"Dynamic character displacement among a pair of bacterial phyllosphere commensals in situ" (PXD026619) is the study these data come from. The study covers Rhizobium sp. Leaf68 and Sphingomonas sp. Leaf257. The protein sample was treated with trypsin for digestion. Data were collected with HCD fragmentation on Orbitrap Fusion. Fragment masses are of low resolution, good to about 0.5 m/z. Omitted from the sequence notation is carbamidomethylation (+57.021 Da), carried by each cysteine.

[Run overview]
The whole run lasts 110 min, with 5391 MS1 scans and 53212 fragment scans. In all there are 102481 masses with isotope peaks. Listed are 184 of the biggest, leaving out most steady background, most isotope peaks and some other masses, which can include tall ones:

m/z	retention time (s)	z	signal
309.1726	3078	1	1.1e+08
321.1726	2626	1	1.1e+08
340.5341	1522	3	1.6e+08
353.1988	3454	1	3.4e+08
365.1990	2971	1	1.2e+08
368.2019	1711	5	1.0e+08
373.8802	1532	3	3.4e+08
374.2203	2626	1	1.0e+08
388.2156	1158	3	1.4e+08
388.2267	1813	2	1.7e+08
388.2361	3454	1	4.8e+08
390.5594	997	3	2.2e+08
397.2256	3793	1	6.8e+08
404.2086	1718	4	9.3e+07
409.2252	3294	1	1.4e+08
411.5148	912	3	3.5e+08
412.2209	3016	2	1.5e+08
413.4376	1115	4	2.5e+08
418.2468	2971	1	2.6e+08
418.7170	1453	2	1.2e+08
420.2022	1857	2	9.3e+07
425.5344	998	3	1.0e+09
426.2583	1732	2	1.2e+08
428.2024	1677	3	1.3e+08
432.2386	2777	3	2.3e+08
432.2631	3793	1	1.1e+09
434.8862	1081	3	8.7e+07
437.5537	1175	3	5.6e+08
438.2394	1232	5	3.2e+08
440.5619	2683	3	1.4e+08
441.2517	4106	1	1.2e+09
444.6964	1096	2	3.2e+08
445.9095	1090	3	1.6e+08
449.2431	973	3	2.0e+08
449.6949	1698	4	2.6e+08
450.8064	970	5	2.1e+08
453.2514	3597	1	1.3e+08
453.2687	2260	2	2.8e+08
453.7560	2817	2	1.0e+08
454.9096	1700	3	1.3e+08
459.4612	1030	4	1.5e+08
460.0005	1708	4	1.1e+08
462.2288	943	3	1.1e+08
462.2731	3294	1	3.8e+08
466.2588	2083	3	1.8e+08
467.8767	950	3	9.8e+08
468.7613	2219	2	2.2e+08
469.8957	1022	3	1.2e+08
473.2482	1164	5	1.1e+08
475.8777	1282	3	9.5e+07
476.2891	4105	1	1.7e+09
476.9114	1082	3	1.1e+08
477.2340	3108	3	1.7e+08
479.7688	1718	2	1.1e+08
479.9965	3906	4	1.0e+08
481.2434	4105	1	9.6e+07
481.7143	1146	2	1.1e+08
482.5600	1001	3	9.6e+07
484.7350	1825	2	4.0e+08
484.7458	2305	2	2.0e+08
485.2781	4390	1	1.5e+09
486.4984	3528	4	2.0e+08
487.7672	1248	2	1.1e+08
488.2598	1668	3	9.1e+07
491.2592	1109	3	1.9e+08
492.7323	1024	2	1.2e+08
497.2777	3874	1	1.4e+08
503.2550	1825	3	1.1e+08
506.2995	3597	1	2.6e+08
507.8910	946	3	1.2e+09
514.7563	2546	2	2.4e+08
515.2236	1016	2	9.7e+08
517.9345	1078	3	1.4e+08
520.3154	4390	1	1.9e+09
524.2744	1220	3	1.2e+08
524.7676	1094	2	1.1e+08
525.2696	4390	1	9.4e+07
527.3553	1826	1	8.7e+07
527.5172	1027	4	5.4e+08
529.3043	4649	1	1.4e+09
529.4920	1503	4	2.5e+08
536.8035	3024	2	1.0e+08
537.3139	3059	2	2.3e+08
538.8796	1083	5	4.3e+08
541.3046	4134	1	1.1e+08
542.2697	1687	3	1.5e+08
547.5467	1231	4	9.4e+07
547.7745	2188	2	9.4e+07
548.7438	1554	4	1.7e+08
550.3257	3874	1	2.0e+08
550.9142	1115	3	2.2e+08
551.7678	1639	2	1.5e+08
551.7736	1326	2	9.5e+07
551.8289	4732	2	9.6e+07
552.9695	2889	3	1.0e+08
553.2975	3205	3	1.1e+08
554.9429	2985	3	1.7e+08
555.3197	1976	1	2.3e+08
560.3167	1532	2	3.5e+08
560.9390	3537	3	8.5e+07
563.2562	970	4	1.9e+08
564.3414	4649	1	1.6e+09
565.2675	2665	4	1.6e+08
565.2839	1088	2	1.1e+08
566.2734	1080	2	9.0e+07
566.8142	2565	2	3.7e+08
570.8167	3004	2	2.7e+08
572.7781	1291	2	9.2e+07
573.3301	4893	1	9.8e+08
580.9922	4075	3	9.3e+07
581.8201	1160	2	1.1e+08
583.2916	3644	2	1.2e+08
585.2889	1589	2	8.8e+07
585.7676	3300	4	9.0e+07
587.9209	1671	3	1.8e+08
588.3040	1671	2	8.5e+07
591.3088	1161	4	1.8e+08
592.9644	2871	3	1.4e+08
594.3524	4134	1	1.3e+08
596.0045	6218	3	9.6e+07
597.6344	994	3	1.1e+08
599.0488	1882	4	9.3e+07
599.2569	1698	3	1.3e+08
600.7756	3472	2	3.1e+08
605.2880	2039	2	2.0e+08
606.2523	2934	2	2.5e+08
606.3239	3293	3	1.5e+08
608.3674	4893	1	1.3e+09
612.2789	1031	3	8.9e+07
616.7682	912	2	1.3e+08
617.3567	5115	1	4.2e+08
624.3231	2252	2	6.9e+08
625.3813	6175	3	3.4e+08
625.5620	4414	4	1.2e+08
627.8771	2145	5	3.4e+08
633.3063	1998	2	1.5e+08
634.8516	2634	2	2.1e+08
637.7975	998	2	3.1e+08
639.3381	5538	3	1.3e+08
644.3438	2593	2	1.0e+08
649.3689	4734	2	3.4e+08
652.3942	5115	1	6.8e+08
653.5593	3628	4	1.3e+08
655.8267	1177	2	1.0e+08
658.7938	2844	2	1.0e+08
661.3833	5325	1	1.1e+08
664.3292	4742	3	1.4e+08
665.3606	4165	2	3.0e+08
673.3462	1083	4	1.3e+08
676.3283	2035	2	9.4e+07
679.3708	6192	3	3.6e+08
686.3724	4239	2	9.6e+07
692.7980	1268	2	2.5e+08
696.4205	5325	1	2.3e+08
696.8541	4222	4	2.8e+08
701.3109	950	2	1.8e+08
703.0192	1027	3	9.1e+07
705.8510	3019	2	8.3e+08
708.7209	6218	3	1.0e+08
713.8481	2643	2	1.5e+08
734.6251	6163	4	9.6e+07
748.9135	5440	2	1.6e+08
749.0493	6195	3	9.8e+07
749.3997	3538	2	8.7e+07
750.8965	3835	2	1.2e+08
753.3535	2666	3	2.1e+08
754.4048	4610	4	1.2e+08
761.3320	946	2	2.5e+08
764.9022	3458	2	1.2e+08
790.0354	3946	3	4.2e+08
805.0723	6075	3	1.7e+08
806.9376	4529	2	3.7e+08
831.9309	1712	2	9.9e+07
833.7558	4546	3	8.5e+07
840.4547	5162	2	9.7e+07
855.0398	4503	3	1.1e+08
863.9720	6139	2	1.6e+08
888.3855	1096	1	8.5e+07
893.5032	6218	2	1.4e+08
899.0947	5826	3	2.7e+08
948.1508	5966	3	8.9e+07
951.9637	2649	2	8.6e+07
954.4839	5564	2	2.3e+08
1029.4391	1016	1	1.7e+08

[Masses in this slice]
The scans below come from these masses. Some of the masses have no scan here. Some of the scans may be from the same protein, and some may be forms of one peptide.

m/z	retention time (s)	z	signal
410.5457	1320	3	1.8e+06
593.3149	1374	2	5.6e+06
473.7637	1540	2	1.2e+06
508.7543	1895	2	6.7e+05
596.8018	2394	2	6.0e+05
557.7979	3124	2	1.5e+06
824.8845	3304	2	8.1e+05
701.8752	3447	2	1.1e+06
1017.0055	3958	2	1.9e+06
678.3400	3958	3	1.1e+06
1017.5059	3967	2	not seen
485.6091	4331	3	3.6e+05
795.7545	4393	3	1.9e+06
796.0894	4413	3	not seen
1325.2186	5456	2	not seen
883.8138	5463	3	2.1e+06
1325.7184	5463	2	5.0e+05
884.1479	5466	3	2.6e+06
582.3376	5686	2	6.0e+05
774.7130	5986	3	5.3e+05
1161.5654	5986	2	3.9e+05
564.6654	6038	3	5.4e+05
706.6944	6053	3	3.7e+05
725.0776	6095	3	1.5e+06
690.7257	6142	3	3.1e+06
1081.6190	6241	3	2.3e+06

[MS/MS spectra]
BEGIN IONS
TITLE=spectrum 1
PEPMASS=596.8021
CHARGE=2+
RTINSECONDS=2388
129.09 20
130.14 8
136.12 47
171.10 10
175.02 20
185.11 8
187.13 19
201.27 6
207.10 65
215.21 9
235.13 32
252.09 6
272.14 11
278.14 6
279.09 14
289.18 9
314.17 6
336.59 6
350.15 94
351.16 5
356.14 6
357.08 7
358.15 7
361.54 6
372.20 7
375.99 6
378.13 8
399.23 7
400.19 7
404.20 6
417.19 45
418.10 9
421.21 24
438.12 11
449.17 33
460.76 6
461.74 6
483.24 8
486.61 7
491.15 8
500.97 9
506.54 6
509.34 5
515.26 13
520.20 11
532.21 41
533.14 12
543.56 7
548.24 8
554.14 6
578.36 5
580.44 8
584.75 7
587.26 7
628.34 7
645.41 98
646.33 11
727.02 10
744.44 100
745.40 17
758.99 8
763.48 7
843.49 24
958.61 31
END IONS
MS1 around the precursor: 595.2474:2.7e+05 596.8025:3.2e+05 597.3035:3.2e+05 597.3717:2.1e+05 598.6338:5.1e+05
First choice: AYDVVIDQNR
Assignment confidence: almost certain
From: Cytochrome C peroxidase (NS258_16570, A0A147J4K3, Sphingomonas sanguinis)
Assignments:
ion	m/z
imm Y	136.12
y1	175.02
a2	207.10
b2	235.13
y2-NH3	272.14
y2	289.18
b3	350.15
b3 13C	351.16
y3-H2O	399.23
y3-NH3	400.19
y3	417.19
y3 13C	418.10
a4	421.21
b4	449.17
y4-NH3	515.26
y4	532.21
y4 13C	533.14
b5	548.24
y5-NH3	628.34
y5	645.41
y5 13C	646.33
y6	744.44
y6 13C	745.40
y7	843.49
y8	958.61

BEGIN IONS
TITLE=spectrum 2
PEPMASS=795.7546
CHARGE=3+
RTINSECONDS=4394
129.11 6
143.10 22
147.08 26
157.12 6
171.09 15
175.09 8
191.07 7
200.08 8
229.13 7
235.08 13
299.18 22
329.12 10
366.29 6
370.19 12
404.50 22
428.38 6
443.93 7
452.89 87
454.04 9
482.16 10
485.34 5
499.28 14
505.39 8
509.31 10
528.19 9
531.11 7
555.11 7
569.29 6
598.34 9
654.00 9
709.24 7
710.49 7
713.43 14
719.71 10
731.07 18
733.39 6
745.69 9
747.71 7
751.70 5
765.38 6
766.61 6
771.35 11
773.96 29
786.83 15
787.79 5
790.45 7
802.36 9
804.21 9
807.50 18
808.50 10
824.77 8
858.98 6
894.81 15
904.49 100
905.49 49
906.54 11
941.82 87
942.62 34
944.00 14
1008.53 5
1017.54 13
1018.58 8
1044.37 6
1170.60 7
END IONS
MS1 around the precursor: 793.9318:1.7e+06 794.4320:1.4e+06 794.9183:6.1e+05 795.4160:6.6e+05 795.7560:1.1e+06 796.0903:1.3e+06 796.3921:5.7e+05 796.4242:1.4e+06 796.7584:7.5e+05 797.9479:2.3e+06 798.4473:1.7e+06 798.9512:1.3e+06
First choice: AVQAEVANINDSGVLPPGVHLER
Assignment confidence: almost certain
From: Cytochrome C peroxidase (NS258_16570, A0A147J4K3, Sphingomonas sanguinis)
Assignments:
ion	m/z
a2	143.10
y1-H2O	157.12
b2	171.09
y1	175.09
b3	299.18
b4	370.19
y7^2+	404.50
y8^2+	452.89
b5-NH3	482.16
b5	499.28
y9^2+	509.31
b6	598.34
y6	710.49
y14^2+	745.69
b8-H2O	765.38
y15^2+	802.36
y7	807.50
y7 13C	808.50
y16^2+	858.98
y17^2+	894.81
y8	904.49
y8 13C	905.49
y18^2+	944.00
y19^2+	1008.53
y9	1017.54
y9 13C	1018.58

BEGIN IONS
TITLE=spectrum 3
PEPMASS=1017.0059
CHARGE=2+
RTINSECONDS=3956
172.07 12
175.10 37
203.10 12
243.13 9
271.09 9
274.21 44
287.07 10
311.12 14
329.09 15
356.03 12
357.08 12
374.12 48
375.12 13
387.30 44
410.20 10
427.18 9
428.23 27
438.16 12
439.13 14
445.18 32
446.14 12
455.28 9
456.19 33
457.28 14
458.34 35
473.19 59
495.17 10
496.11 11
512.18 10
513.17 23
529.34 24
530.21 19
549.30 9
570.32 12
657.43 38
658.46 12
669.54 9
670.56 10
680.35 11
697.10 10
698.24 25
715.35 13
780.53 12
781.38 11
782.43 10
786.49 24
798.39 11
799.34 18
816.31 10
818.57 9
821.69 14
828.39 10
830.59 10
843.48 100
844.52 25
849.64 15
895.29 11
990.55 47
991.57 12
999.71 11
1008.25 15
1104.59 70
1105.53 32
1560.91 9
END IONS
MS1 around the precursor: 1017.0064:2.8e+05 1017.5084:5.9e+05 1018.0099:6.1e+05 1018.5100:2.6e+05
First choice: SDGNVGGQTINFGEQAAIVR
Assignment confidence: almost certain
From: Cytochrome C peroxidase (NS258_16570, A0A147J4K3, Sphingomonas sanguinis)
Assignments:
ion	m/z
y1 or a2	175.10
b2	203.10
y2	274.21
b4-H2O	356.03
b4-NH3	357.08
b4	374.12
b4 13C	375.12
y3	387.30
a5	445.18
b5-H2O	455.28
b5-NH3	456.19
b5-NH3 13C	457.28
y4	458.34
b5	473.19
b6-H2O	512.18
b6-NH3	513.17
y5	529.34
b6	530.21
b7-NH3	570.32
y6	657.43
y6 13C	658.46
b8-NH3	698.24
b8	715.35
y7	786.49
b9-H2O	798.39
b9-NH3	799.34
b9	816.31
y16^2+	830.59
y8	843.48
y8 13C	844.52
y9	990.55
y9 13C	991.57
parent-H2O^2+	1008.25
y10	1104.59
y10 13C	1105.53
y15	1560.91

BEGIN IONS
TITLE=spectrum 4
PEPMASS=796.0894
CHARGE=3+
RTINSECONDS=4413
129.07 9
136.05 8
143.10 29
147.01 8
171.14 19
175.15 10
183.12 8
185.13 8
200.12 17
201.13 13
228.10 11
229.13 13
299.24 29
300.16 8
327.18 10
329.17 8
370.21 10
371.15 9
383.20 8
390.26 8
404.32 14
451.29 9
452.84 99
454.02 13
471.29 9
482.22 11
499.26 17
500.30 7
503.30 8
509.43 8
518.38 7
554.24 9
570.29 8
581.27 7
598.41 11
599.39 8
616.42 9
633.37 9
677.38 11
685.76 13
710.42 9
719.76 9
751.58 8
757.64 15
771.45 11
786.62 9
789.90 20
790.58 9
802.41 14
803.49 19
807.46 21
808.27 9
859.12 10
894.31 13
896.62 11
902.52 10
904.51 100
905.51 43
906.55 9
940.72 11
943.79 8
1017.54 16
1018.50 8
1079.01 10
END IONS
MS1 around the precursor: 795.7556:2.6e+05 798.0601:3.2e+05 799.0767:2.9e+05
First choice: AVQAEVANINDSGVLPPGVHLER via the M+1 peak
Assignment confidence: almost certain
From: Cytochrome C peroxidase (NS258_16570, A0A147J4K3, Sphingomonas sanguinis)
Assignments:
ion	m/z
a2	143.10
b2	171.14
y1	175.15
b3	299.24
y5^2+	327.18
b4	370.21
y7^2+	404.32
y8^2+	452.84
a5	471.29
b5-NH3	482.22
b5	499.26
b5 13C	500.30
y9^2+	509.43
y4	554.24
b6-NH3	581.27
b6	598.41
y6	710.42
y15^2+	802.41
y7	807.46
y7 13C	808.27
y16^2+	859.12
b9	896.62
y8	904.51
y8 13C	905.51
y9	1017.54
y9 13C	1018.50

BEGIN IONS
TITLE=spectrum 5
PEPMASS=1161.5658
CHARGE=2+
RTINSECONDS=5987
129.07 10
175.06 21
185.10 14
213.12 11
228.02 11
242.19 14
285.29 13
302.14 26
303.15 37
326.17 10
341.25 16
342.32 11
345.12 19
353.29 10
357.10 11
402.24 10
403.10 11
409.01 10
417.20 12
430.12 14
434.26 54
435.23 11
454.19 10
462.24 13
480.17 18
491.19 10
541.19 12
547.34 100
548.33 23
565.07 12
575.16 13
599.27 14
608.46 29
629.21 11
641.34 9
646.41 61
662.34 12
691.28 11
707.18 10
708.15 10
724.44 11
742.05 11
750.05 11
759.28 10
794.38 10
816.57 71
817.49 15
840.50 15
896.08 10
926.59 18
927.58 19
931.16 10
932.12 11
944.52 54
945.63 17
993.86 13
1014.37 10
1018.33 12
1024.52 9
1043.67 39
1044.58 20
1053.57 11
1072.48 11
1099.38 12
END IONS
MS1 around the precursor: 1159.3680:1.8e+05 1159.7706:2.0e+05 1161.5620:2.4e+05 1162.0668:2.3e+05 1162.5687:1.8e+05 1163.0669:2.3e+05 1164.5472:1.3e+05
First choice: MGIAGYNNDDDIVQGIVLMQR
Assignment confidence: almost certain
From: Cytochrome C peroxidase (NS258_16570, A0A147J4K3, Sphingomonas sanguinis)
Assignments:
ion	m/z
y1	175.06
b3	302.14
y2	303.15
a4	345.12
a5	402.24
y3-NH3	417.20
b5	430.12
y3	434.26
y3 13C	435.23
y4	547.34
y4 13C	548.33
y5	646.41
y7	816.57
y7 13C	817.49
y8-H2O	926.59
y8	944.52
y8 13C	945.63
y9	1043.67
y9 13C	1044.58

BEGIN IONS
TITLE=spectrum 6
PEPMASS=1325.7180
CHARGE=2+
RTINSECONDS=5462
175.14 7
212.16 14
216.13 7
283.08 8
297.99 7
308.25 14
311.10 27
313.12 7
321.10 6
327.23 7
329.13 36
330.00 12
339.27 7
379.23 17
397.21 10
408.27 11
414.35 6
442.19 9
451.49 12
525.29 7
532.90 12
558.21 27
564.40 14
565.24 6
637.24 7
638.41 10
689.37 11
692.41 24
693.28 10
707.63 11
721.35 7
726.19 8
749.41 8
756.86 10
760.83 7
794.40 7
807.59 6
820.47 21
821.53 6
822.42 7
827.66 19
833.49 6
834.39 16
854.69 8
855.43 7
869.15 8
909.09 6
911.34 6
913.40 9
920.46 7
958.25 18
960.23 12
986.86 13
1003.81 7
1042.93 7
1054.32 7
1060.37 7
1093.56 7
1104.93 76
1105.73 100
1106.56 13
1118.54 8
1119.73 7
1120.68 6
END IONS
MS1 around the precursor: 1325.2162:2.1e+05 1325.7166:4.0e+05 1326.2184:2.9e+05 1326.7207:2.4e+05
First choice: LSQLPPLAGGAQPTLSPTSPVGEIYR via the M+1 peak
Assignment confidence: highly likely
From: Cytochrome C peroxidase (NS258_16570, A0A147J4K3, Sphingomonas sanguinis)
Assignments:
ion	m/z
y1	175.14
b3-H2O	311.10
y2-NH3	321.10
b3	329.13
a4	414.35
b4	442.19
y3	451.49
y5	637.24
a7	721.35
b7	749.41
b8	820.47
b8 13C	821.53
y7	833.49
y8	920.46
y22^2+	1104.93
a12	1105.73
y10	1118.54

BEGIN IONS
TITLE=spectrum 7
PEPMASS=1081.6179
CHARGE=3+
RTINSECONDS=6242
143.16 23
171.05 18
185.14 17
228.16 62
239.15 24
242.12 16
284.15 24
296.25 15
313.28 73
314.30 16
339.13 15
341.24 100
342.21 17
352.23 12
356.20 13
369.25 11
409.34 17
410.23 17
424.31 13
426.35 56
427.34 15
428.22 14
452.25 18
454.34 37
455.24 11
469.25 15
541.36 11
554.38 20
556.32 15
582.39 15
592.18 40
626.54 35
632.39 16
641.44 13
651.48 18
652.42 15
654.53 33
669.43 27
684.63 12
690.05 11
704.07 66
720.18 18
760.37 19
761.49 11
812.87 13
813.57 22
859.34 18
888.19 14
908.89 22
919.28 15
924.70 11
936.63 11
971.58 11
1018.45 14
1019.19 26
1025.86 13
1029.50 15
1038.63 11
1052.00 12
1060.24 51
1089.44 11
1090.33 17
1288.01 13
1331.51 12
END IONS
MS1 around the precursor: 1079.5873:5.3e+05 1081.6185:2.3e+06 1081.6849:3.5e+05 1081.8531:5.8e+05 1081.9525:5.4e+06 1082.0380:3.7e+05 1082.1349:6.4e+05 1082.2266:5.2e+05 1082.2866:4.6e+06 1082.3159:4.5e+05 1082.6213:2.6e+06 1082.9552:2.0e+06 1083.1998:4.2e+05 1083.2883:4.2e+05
First choice: GIGLIQSPDAIQNVLVGEAGGAPVLIKDVATVK
Assignment confidence: highly likely
From: Cytochrome C peroxidase (NS258_16570, A0A147J4K3, Sphingomonas sanguinis)
Assignments:
ion	m/z
a2	143.16
b2	171.05
b3	228.16
a4	313.28
b4	341.24
a5	426.35
b5	454.34
b5 13C	455.24
a6	554.38
b6	582.39
y11^2+	592.18
y6	632.39
a7	641.44
b7-H2O	651.48
b13^2+	654.53
b7	669.43
y14^2+	684.63
b14^2+	704.07
y15^2+	720.18
y7 or b15^2+	760.37
y17^2+	812.87
y27^3+	888.19
y19^2+	919.28
y21^2+	1025.86
y26^2+	1288.01
y27^2+	1331.51

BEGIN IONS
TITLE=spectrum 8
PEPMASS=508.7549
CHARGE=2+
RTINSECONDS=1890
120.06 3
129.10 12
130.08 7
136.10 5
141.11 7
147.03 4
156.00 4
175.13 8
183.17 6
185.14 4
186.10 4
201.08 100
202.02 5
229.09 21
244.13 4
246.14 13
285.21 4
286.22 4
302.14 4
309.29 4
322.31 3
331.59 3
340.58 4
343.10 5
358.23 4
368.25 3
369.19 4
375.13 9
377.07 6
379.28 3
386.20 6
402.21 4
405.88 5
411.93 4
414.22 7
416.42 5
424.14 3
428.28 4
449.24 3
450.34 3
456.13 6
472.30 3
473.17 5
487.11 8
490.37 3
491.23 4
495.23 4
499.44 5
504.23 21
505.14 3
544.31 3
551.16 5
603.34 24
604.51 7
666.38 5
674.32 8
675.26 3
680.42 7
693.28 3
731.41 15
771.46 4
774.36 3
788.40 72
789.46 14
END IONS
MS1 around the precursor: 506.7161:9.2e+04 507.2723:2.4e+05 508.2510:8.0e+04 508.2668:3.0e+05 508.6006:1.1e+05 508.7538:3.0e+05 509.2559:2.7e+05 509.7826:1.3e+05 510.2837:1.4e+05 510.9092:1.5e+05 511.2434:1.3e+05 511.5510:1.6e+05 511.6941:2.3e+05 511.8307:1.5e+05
First choice: DLGGAVEEAR
Assignment confidence: almost certain
From: Cytochrome C peroxidase (NS258_16570, A0A147J4K3, Sphingomonas sanguinis)
Assignments:
ion	m/z
y1	175.13
a2	201.08
b2	229.09
y2	246.14
b3	286.22
b4	343.10
y3	375.13
b5	414.22
b6-H2O	495.23
y4	504.23
y4 13C	505.14
y5	603.34
y5 13C	604.51
y6	674.32
y6 13C	675.26
y7	731.41
y8	788.40
y8 13C	789.46

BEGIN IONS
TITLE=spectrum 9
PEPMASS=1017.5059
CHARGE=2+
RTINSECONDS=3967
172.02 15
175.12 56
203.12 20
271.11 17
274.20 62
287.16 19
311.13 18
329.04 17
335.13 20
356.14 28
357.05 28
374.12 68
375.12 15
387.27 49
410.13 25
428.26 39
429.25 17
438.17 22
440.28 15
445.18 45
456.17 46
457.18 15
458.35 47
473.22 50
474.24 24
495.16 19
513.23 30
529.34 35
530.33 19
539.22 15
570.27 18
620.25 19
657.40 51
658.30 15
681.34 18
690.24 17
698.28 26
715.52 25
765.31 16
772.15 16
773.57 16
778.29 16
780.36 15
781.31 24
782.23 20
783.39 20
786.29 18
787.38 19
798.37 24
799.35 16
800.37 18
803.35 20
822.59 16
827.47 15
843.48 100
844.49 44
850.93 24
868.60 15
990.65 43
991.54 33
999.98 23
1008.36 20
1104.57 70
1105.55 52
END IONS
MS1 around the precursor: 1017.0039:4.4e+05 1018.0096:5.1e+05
First choice: SDGNVGGQTINFGEQAAIVR via the M+1 peak
Assignment confidence: highly likely
From: Cytochrome C peroxidase (NS258_16570, A0A147J4K3, Sphingomonas sanguinis)
Assignments:
ion	m/z
y1 or a2	175.12
b2	203.12
y2	274.20
b4-H2O	356.14
b4	374.12
b4 13C	375.12
y3	387.27
y4-H2O	440.28
a5	445.18
b5-NH3	456.17
b5-NH3 13C	457.18
y4	458.35
b5	473.22
b6-NH3	513.23
y5	529.34
b7-NH3	570.27
y6	657.40
y6 13C	658.30
b8-NH3	698.28
b9-H2O	798.37
y8	843.48
y8 13C	844.49
y9	990.65
y9 13C	991.54
y10	1104.57
y10 13C	1105.55

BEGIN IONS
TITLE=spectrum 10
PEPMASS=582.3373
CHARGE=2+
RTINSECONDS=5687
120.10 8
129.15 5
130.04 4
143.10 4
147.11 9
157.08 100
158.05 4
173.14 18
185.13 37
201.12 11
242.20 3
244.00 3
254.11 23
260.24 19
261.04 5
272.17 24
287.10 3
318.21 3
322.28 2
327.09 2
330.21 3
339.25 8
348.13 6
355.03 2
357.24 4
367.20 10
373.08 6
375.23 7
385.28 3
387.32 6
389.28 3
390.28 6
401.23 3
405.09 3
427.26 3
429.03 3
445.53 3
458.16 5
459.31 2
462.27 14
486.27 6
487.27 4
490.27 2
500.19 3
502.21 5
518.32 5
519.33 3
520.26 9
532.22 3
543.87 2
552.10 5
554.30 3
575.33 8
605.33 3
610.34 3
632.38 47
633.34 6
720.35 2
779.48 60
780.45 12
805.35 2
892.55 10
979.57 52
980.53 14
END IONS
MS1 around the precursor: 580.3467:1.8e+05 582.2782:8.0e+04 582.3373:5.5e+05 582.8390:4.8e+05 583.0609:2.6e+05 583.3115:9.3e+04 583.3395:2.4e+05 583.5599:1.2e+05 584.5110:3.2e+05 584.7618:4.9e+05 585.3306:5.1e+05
First choice: AISLFGLSDIK
Assignment confidence: almost certain
From: Cytochrome C peroxidase (NS258_16570, A0A147J4K3, Sphingomonas sanguinis)
Assignments:
ion	m/z
imm F	120.10
y1-H2O	129.15
y1	147.11
a2	157.08
b2	185.13
y2-H2O	242.20
b3-H2O	254.11
y2	260.24
b3	272.17
b4-H2O	367.20
y3	375.23
b4	385.28
y7^2+	390.28
y4	462.27
y9^2+	490.27
y5	575.33
y6	632.38
y6 13C	633.34
y7	779.48
y7 13C	780.45
y8	892.55
y9	979.57
y9 13C	980.53

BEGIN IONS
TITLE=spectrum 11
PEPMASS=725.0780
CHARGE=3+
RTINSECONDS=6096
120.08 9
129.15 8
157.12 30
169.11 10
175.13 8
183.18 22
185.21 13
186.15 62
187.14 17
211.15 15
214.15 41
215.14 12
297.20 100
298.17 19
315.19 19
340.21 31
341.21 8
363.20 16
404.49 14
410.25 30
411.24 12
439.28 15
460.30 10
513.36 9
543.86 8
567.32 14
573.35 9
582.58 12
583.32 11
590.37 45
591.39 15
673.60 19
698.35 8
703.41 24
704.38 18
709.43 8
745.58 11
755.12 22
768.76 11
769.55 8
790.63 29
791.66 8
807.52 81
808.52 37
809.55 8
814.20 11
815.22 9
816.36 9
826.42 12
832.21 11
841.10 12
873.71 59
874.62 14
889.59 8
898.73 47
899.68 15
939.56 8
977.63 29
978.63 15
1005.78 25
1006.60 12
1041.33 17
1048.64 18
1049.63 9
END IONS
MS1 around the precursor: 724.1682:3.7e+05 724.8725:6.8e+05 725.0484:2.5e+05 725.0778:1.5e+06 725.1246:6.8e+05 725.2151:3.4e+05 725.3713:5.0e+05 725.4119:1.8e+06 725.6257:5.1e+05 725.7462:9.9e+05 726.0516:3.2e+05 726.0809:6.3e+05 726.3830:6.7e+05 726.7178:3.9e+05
First choice: NVTIPIEVQMAGIPHLTAIR
Assignment confidence: almost certain
From: Cytochrome C peroxidase (NS258_16570, A0A147J4K3, Sphingomonas sanguinis)
Assignments:
ion	m/z
y1-H2O	157.12
y1	175.13
a2	186.15
b2	214.15
b3-H2O	297.20
b3	315.19
y7^2+	404.49
b4-H2O	410.25
y4	460.30
y5	573.35
y11^2+	590.37
y14^2+	768.76
y7	807.52
y7 13C	808.52
y16^2+	873.71
y9	977.63
y9 13C	978.63
y10	1048.64
y10 13C	1049.63

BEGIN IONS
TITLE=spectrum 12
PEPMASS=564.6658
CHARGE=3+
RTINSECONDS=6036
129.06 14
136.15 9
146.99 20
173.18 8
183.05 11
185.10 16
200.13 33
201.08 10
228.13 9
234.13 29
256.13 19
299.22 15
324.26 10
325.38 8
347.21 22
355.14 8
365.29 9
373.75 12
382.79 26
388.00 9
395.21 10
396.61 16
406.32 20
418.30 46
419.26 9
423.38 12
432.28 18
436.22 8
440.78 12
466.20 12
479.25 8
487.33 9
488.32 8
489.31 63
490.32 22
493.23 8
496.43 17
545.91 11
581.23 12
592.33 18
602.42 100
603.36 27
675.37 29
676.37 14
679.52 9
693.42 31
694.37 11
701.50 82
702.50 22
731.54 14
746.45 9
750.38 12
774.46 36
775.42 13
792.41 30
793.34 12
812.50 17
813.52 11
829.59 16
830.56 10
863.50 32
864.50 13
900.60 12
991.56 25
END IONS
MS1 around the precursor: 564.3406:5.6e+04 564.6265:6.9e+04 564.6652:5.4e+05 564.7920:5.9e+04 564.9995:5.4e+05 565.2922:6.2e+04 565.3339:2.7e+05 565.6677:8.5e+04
First choice: LNAHGVTVAQVLAALSK
Assignment confidence: almost certain
From: Cytochrome C peroxidase (NS258_16570, A0A147J4K3, Sphingomonas sanguinis)
Assignments:
ion	m/z
a2	200.13
b2	228.13
y2	234.13
b3	299.22
y3	347.21
y4	418.30
b9-H2O^2+	423.38
b9^2+	432.28
b4	436.22
y5	489.31
y5 13C	490.32
b5	493.23
b10^2+	496.43
b11^2+	545.91
b6	592.33
y6	602.42
y6 13C	603.36
b7-H2O	675.37
b7	693.42
b7 13C	694.37
y7	701.50
y7 13C	702.50
b8-H2O	774.46
b8-H2O 13C	775.42
b8	792.41
b8 13C	793.34
y8-NH3	812.50
y8-NH3 13C	813.52
y8	829.59
y8 13C	830.56
b9	863.50
b9 13C	864.50
y9	900.60
b10	991.56

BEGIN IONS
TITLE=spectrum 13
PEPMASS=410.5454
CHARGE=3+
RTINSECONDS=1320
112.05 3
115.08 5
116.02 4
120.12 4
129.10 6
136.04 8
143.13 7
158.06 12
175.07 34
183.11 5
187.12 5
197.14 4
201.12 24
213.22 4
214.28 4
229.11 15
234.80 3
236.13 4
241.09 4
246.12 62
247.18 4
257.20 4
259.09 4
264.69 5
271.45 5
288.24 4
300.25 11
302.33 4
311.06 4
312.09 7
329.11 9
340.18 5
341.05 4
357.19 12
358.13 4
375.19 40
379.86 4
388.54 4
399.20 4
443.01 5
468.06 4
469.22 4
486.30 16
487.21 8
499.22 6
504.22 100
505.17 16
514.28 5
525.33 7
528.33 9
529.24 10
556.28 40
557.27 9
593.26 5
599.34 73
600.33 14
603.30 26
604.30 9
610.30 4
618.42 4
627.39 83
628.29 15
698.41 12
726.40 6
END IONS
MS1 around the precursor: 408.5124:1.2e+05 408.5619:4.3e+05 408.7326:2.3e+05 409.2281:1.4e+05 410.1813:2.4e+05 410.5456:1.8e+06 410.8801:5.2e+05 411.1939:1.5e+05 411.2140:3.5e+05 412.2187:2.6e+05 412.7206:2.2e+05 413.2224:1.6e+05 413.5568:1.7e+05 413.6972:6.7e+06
Relative to scan 8, this peptide measures about 213.12 Da heavier. The peaks in common include that scan's y1, y2, y3, y4 and y5. Shifted by that mass: scan 8's b3 to 499.22 (b5 here), b4 to 556.28 (b6 here), b5 to 627.39 (b7 here).
First choice: GRDLGGAVEEAR
Assignment confidence: almost certain
From: Cytochrome C peroxidase (NS258_16570, A0A147J4K3, Sphingomonas sanguinis)
Assignments:
ion	m/z
y1-NH3	158.06
y1	175.07
y2-NH3	229.11
y2	246.12
b3-NH3	312.09
b3	329.11
y3-H2O or y7-H2O^2+	357.19
y3	375.19
y4-H2O	486.30
b5	499.22
y4	504.22
y4 13C	505.17
b11^2+	528.33
b6	556.28
b6 13C	557.27
y5	603.30
y5 13C	604.30
b7	627.39
b7 13C	628.29
b8	726.40

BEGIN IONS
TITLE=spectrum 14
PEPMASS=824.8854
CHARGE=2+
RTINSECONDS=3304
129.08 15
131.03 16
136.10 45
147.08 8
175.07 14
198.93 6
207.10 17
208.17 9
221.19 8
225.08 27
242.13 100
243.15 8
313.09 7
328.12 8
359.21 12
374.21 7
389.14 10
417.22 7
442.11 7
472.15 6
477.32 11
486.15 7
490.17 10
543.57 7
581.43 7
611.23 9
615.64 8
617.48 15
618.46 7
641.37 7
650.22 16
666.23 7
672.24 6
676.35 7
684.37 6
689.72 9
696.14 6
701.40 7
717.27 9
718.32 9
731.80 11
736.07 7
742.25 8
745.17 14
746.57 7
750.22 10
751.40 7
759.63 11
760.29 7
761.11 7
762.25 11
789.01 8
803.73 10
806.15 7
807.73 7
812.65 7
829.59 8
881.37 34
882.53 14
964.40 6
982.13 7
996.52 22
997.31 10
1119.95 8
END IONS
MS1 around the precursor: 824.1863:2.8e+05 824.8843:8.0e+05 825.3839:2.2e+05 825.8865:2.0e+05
First choice: IQFTYDYTNEQAR
Assignment confidence: almost certain
From: Cytochrome C peroxidase (NS258_16570, A0A147J4K3, Sphingomonas sanguinis)
Assignments:
ion	m/z
imm Y	136.10
y1	175.07
b2-NH3	225.08
b2	242.13
y3	374.21
b3	389.14
b4-H2O	472.15
y4-NH3	486.15
b4	490.17
y6	718.32
b6-H2O	750.22
y7	881.37
y7 13C	882.53
y8	996.52

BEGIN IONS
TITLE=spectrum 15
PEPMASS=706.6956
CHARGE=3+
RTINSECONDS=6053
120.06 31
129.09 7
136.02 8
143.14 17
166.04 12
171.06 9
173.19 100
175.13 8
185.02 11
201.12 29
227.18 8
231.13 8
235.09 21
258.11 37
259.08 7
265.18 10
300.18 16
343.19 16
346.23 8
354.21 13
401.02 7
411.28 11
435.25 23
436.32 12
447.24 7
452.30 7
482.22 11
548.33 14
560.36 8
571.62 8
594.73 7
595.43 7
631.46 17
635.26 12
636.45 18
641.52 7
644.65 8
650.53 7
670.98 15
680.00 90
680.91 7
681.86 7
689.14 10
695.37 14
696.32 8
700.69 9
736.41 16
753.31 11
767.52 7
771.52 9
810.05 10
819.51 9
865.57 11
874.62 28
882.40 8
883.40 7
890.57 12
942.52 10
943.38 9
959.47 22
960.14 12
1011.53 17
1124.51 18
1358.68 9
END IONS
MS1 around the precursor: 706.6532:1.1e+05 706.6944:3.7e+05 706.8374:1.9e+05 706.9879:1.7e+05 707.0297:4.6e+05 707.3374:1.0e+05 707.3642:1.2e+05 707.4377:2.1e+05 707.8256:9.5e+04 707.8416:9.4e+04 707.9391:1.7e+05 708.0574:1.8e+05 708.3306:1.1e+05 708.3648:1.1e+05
First choice: SLGIEFLPHLEEGNMYIR
Assignment confidence: almost certain
From: Cytochrome C peroxidase (NS258_16570, A0A147J4K3, Sphingomonas sanguinis)
Assignments:
ion	m/z
imm F	120.06
imm Y	136.02
a2	173.19
y1	175.13
b2	201.12
b3	258.11
a4	343.19
b5-H2O	482.22
y10^2+	631.46
y11-H2O^2+	670.98
y11^2+	680.00
parent-H2O^3+	700.69
y12^2+ or y6-NH3	736.41
y6	753.31
y13^2+	810.05
y14^2+	874.62
y7	882.40
y16^2+	959.47
y8	1011.53
y9	1124.51
y11	1358.68

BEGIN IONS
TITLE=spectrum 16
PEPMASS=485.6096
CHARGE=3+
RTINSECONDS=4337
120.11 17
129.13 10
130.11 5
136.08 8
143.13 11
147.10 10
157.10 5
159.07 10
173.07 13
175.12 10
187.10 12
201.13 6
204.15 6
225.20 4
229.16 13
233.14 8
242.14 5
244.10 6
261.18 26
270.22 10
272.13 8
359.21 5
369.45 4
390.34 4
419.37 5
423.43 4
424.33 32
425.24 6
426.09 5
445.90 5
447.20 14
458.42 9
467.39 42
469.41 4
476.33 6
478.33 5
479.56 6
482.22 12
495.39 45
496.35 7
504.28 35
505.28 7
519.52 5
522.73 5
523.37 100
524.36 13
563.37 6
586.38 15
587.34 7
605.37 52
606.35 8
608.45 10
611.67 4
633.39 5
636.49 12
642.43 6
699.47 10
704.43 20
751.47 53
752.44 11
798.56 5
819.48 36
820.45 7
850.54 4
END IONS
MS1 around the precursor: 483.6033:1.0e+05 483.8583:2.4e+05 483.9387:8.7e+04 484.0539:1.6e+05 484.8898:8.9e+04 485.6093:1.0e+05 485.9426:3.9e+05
First choice: RIPGVIDVTGWGGK
Assignment confidence: almost certain
From: Cytochrome C peroxidase (NS258_16570, A0A147J4K3, Sphingomonas sanguinis)
Assignments:
ion	m/z
a1 or y1-H2O	129.13
y1	147.10
imm W	159.07
y2-NH3	187.10
y2	204.15
a2	242.14
y3	261.18
b2	270.22
b4	424.33
b4 13C	425.24
y4	447.20
b9^2+	476.33
a5	495.39
y5	504.28
y5 13C	505.28
b5	523.37
b5 13C	524.36
y6	605.37
y6 13C	606.35
a6	608.45
b6	636.49
y7	704.43
b7	751.47
b7 13C	752.44
y8	819.48
y8 13C	820.45
b8	850.54

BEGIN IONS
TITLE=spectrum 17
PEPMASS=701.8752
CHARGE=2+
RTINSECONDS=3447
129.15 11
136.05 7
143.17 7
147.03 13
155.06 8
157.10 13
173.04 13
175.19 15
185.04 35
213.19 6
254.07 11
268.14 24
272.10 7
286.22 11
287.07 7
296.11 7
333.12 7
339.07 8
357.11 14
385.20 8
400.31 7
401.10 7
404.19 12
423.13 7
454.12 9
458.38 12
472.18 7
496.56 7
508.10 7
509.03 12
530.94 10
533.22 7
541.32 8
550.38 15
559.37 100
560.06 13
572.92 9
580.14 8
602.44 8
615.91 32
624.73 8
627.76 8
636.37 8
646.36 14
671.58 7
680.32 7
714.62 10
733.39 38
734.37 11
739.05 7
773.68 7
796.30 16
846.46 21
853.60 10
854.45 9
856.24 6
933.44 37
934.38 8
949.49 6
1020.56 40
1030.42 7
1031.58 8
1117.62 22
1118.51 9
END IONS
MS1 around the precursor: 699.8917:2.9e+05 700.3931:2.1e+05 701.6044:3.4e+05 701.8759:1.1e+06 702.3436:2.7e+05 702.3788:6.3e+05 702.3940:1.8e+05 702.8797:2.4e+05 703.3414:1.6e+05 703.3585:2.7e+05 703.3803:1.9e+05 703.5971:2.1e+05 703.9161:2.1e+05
First choice: ATLPSSISLEAGEK
Assignment confidence: almost certain
From: Cytochrome C peroxidase (NS258_16570, A0A147J4K3, Sphingomonas sanguinis)
Assignments:
ion	m/z
y1-H2O	129.15
y1	147.03
b2-H2O	155.06
b2	173.04
b3-H2O	268.14
b3	286.22
y3	333.12
y4	404.19
y9-H2O^2+	458.38
y5	533.22
y11-H2O^2+	550.38
y11^2+	559.37
y12^2+	615.91
y6	646.36
y7	733.39
y7 13C	734.37
y8	846.46
y9	933.44
y9 13C	934.38
y10	1020.56
y11	1117.62
y11 13C	1118.51

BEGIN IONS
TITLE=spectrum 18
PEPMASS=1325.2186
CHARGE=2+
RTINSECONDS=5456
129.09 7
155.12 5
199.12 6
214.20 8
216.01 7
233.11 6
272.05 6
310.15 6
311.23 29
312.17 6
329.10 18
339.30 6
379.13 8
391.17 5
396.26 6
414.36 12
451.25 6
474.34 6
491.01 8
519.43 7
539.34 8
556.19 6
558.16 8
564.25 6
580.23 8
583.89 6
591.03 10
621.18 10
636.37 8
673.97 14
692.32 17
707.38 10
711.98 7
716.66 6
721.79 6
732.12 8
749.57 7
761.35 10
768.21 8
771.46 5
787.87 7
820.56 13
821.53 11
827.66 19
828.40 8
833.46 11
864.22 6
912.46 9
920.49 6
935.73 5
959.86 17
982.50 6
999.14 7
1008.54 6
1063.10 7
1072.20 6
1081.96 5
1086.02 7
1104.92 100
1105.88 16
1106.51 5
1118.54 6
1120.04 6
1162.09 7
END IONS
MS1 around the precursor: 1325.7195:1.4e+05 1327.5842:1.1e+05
First choice: LSQLPPLAGGAQPTLSPTSPVGEIYR
Assignment confidence: highly likely
From: Cytochrome C peroxidase (NS258_16570, A0A147J4K3, Sphingomonas sanguinis)
Assignments:
ion	m/z
b3-H2O	311.23
b3	329.10
a4	414.36
y3	451.25
b5	539.34
y4	580.23
b6	636.37
b7	749.57
b8	820.56
y7	833.46
y8	920.49
y22^2+	1104.92
y10	1118.54

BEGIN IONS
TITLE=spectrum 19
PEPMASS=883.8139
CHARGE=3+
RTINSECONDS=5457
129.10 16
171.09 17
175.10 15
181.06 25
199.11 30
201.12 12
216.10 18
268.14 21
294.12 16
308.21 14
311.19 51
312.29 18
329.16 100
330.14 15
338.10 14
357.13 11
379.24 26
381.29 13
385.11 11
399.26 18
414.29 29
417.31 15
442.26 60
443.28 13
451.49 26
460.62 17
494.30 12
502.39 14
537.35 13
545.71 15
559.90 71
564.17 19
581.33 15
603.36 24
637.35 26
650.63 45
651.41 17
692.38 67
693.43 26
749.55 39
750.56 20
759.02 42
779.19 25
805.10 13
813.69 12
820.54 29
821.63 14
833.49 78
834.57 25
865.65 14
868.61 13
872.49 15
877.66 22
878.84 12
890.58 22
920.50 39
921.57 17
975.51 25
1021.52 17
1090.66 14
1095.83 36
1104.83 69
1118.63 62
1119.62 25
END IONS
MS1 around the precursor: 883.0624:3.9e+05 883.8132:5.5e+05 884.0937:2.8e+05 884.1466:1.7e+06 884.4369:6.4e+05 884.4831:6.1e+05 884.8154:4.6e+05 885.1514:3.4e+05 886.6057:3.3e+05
Same neutral mass as scan 18, at another charge and at about the same time. Recurring here: scan 18's b3, b7, b8, y7, y8, y10 and y22^2+.
First choice: LSQLPPLAGGAQPTLSPTSPVGEIYR
Assignment confidence: almost certain
From: Cytochrome C peroxidase (NS258_16570, A0A147J4K3, Sphingomonas sanguinis)
Assignments:
ion	m/z
y1	175.10
b2	201.12
b3-H2O	311.19
b3	329.16
y2	338.10
a4	414.29
y7^2+	417.31
b4	442.26
b4 13C	443.28
y10^2+	559.90
y11^2+	603.36
y5	637.35
b7	749.55
b7 13C	750.56
y14^2+	759.02
b8	820.54
b8 13C	821.63
y7	833.49
y7 13C	834.57
b18^2+	865.65
y8	920.50
y8 13C	921.57
y9	1021.52
y22^2+	1104.83
y10	1118.63
y10 13C	1119.62

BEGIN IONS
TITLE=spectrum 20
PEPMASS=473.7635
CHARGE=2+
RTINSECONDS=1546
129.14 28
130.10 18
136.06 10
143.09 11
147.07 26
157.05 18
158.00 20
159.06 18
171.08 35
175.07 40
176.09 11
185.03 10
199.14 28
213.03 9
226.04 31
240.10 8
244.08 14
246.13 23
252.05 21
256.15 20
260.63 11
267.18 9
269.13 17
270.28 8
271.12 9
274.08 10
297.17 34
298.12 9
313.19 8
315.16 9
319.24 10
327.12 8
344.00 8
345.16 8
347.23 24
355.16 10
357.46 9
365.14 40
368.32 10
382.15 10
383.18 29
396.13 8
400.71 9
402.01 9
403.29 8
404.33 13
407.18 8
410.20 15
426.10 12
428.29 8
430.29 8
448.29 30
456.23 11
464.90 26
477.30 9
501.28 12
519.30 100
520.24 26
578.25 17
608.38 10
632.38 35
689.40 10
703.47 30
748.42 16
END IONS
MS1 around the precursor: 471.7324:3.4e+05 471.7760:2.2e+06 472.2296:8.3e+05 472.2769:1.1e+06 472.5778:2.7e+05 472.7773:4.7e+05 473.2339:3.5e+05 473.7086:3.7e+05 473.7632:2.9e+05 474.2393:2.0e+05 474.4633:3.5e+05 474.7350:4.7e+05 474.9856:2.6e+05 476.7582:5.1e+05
First choice: ENALATTVK
Assignment confidence: almost certain
From: Cytochrome C peroxidase (NS258_16570, A0A147J4K3, Sphingomonas sanguinis)
Assignments:
ion	m/z
y1-H2O	129.14
y1	147.07
b2-H2O	226.04
b2	244.08
y2	246.13
b3-H2O	297.17
b3	315.16
y3	347.23
b4-H2O	410.20
b4	428.29
y4-H2O	430.29
y4	448.29
parent-H2O^2+	464.90
y5-H2O	501.28
y5	519.30
y5 13C	520.24
y6	632.38
y7	703.47

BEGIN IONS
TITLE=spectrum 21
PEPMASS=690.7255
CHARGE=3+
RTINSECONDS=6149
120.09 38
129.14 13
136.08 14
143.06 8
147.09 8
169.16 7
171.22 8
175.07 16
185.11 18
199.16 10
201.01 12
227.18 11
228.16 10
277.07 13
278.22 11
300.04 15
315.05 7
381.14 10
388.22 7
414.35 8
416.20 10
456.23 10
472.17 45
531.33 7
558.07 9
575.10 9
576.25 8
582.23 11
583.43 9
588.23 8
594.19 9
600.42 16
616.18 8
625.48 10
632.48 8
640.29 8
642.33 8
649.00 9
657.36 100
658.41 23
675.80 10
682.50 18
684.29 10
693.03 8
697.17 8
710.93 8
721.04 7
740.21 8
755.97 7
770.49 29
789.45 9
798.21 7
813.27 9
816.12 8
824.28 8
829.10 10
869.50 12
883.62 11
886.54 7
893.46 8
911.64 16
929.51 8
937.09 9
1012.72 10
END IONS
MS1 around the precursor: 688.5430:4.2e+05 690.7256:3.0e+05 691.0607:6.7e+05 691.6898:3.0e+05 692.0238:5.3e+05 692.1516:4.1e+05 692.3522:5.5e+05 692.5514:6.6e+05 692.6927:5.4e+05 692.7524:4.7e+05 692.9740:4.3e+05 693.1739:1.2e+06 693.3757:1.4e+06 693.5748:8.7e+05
First choice: VKGIEDLGVFEILGQPTVR
Assignment confidence: almost certain
From: Cytochrome C peroxidase (NS258_16570, A0A147J4K3, Sphingomonas sanguinis)
Assignments:
ion	m/z
imm F	120.09
b3^2+	143.06
y1	175.07
b9^2+	456.23
y4	472.17
y5	600.42
y6-NH3	640.29
b6	642.33
y6	657.36
y7	770.49
y8	883.62
y16^2+ or b9-H2O	893.46
b9	911.64
y9	1012.72

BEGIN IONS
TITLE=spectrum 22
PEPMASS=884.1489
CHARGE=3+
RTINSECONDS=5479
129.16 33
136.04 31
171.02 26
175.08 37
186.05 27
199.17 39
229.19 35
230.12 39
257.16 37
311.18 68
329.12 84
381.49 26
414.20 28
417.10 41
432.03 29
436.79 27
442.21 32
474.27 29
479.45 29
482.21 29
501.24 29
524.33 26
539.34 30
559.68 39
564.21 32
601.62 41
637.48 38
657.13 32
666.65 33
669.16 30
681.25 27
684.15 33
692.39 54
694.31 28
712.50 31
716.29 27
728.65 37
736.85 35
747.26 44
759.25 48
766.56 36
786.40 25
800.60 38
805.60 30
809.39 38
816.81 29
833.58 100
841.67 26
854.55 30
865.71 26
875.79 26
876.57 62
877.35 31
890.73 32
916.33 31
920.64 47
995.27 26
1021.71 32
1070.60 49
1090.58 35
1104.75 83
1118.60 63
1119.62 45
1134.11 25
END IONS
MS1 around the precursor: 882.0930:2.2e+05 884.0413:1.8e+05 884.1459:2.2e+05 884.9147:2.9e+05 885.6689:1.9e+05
First choice: LSQLPPLAGGAQPTLSPTSPVGEIYR via the M+1 peak
Assignment confidence: highly likely
From: Cytochrome C peroxidase (NS258_16570, A0A147J4K3, Sphingomonas sanguinis)
Assignments:
ion	m/z
imm Y	136.04
y1	175.08
b3	329.12
b4	442.21
b5	539.34
y5	637.48
b14^2+	666.65
y14^2+	759.25
b16^2+	766.56
y7	833.58
b18^2+	865.71
y8	920.64
y9	1021.71
y22^2+	1104.75
y10	1118.60
y10 13C	1119.62

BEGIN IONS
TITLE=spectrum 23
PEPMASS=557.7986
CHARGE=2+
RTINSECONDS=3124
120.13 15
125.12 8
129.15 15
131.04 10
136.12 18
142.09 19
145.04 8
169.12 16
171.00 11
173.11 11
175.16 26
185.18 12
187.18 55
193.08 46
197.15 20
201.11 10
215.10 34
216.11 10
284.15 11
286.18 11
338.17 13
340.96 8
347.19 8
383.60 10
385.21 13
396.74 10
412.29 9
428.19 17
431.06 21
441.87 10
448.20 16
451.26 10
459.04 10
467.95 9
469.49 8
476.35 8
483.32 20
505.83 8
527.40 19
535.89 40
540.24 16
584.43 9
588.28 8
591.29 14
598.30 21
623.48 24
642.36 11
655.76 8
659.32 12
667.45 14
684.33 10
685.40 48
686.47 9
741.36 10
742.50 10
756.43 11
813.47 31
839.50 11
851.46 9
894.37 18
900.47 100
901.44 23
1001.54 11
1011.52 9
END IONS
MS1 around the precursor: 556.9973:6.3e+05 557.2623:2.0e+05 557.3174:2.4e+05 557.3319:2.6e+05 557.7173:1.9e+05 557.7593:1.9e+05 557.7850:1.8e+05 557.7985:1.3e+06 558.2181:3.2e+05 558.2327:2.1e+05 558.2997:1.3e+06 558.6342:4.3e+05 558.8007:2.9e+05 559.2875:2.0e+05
First choice: LTSGASFIYR
Assignment confidence: almost certain
From: Cytochrome C peroxidase (NS258_16570, A0A147J4K3, Sphingomonas sanguinis)
Assignments:
ion	m/z
imm F	120.13
imm Y	136.12
y1	175.16
a2	187.18
b2-H2O	197.15
b2	215.10
b3-H2O	284.15
y2	338.17
b5-H2O	412.29
y3	451.26
y4	598.30
y5	685.40
y5 13C	686.47
y6	756.43
y7	813.47
y8	900.47
y8 13C	901.44
y9	1001.54

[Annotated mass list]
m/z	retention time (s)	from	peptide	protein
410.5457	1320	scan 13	GRDLGGAVEEAR	Cytochrome C peroxidase (A0A147J4K3)
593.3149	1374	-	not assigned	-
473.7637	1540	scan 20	ENALATTVK	Cytochrome C peroxidase (A0A147J4K3)
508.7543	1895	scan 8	DLGGAVEEAR	Cytochrome C peroxidase (A0A147J4K3)
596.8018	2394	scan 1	AYDVVIDQNR	Cytochrome C peroxidase (A0A147J4K3)
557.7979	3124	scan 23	LTSGASFIYR	Cytochrome C peroxidase (A0A147J4K3)
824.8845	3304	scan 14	IQFTYDYTNEQAR	Cytochrome C peroxidase (A0A147J4K3)
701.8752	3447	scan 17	ATLPSSISLEAGEK	Cytochrome C peroxidase (A0A147J4K3)
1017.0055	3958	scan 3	SDGNVGGQTINFGEQAAIVR	Cytochrome C peroxidase (A0A147J4K3)
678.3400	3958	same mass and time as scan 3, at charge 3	SDGNVGGQTINFGEQAAIVR	Cytochrome C peroxidase (A0A147J4K3)
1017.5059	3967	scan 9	SDGNVGGQTINFGEQAAIVR via the M+1 peak	Cytochrome C peroxidase (A0A147J4K3)
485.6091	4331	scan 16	RIPGVIDVTGWGGK	Cytochrome C peroxidase (A0A147J4K3)
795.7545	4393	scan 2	AVQAEVANINDSGVLPPGVHLER	Cytochrome C peroxidase (A0A147J4K3)
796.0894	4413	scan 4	AVQAEVANINDSGVLPPGVHLER via the M+1 peak	Cytochrome C peroxidase (A0A147J4K3)
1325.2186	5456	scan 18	LSQLPPLAGGAQPTLSPTSPVGEIYR	Cytochrome C peroxidase (A0A147J4K3)
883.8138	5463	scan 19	LSQLPPLAGGAQPTLSPTSPVGEIYR	Cytochrome C peroxidase (A0A147J4K3)
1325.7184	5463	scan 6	LSQLPPLAGGAQPTLSPTSPVGEIYR via the M+1 peak	Cytochrome C peroxidase (A0A147J4K3)
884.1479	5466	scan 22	LSQLPPLAGGAQPTLSPTSPVGEIYR via the M+1 peak	Cytochrome C peroxidase (A0A147J4K3)
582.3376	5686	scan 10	AISLFGLSDIK	Cytochrome C peroxidase (A0A147J4K3)
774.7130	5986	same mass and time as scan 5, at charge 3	MGIAGYNNDDDIVQGIVLMQR	Cytochrome C peroxidase (A0A147J4K3)
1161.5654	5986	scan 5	MGIAGYNNDDDIVQGIVLMQR	Cytochrome C peroxidase (A0A147J4K3)
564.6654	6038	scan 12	LNAHGVTVAQVLAALSK	Cytochrome C peroxidase (A0A147J4K3)
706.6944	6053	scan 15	SLGIEFLPHLEEGNMYIR	Cytochrome C peroxidase (A0A147J4K3)
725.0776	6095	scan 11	NVTIPIEVQMAGIPHLTAIR	Cytochrome C peroxidase (A0A147J4K3)
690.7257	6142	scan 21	VKGIEDLGVFEILGQPTVR	Cytochrome C peroxidase (A0A147J4K3)
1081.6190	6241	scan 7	GIGLIQSPDAIQNVLVGEAGGAPVLIKDVATVK	Cytochrome C peroxidase (A0A147J4K3)

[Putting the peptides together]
- Scans 1, 2, 3, 4, 5, 6, 7, 8, 9, 10, 11, 12, 13, 14, 15, 16, 17, 18, 19, 20, 21, 22 and 23: 18 peptides of Cytochrome C peroxidase (NS258_16570, A0A147J4K3, Sphingomonas sanguinis). These scans cover residues 63-106, 113-138, 166-179, 182-261, 268-288, 298-320, 552-583, 705-723, 811-820, 835-846 and 964-972 of its 1064 residues.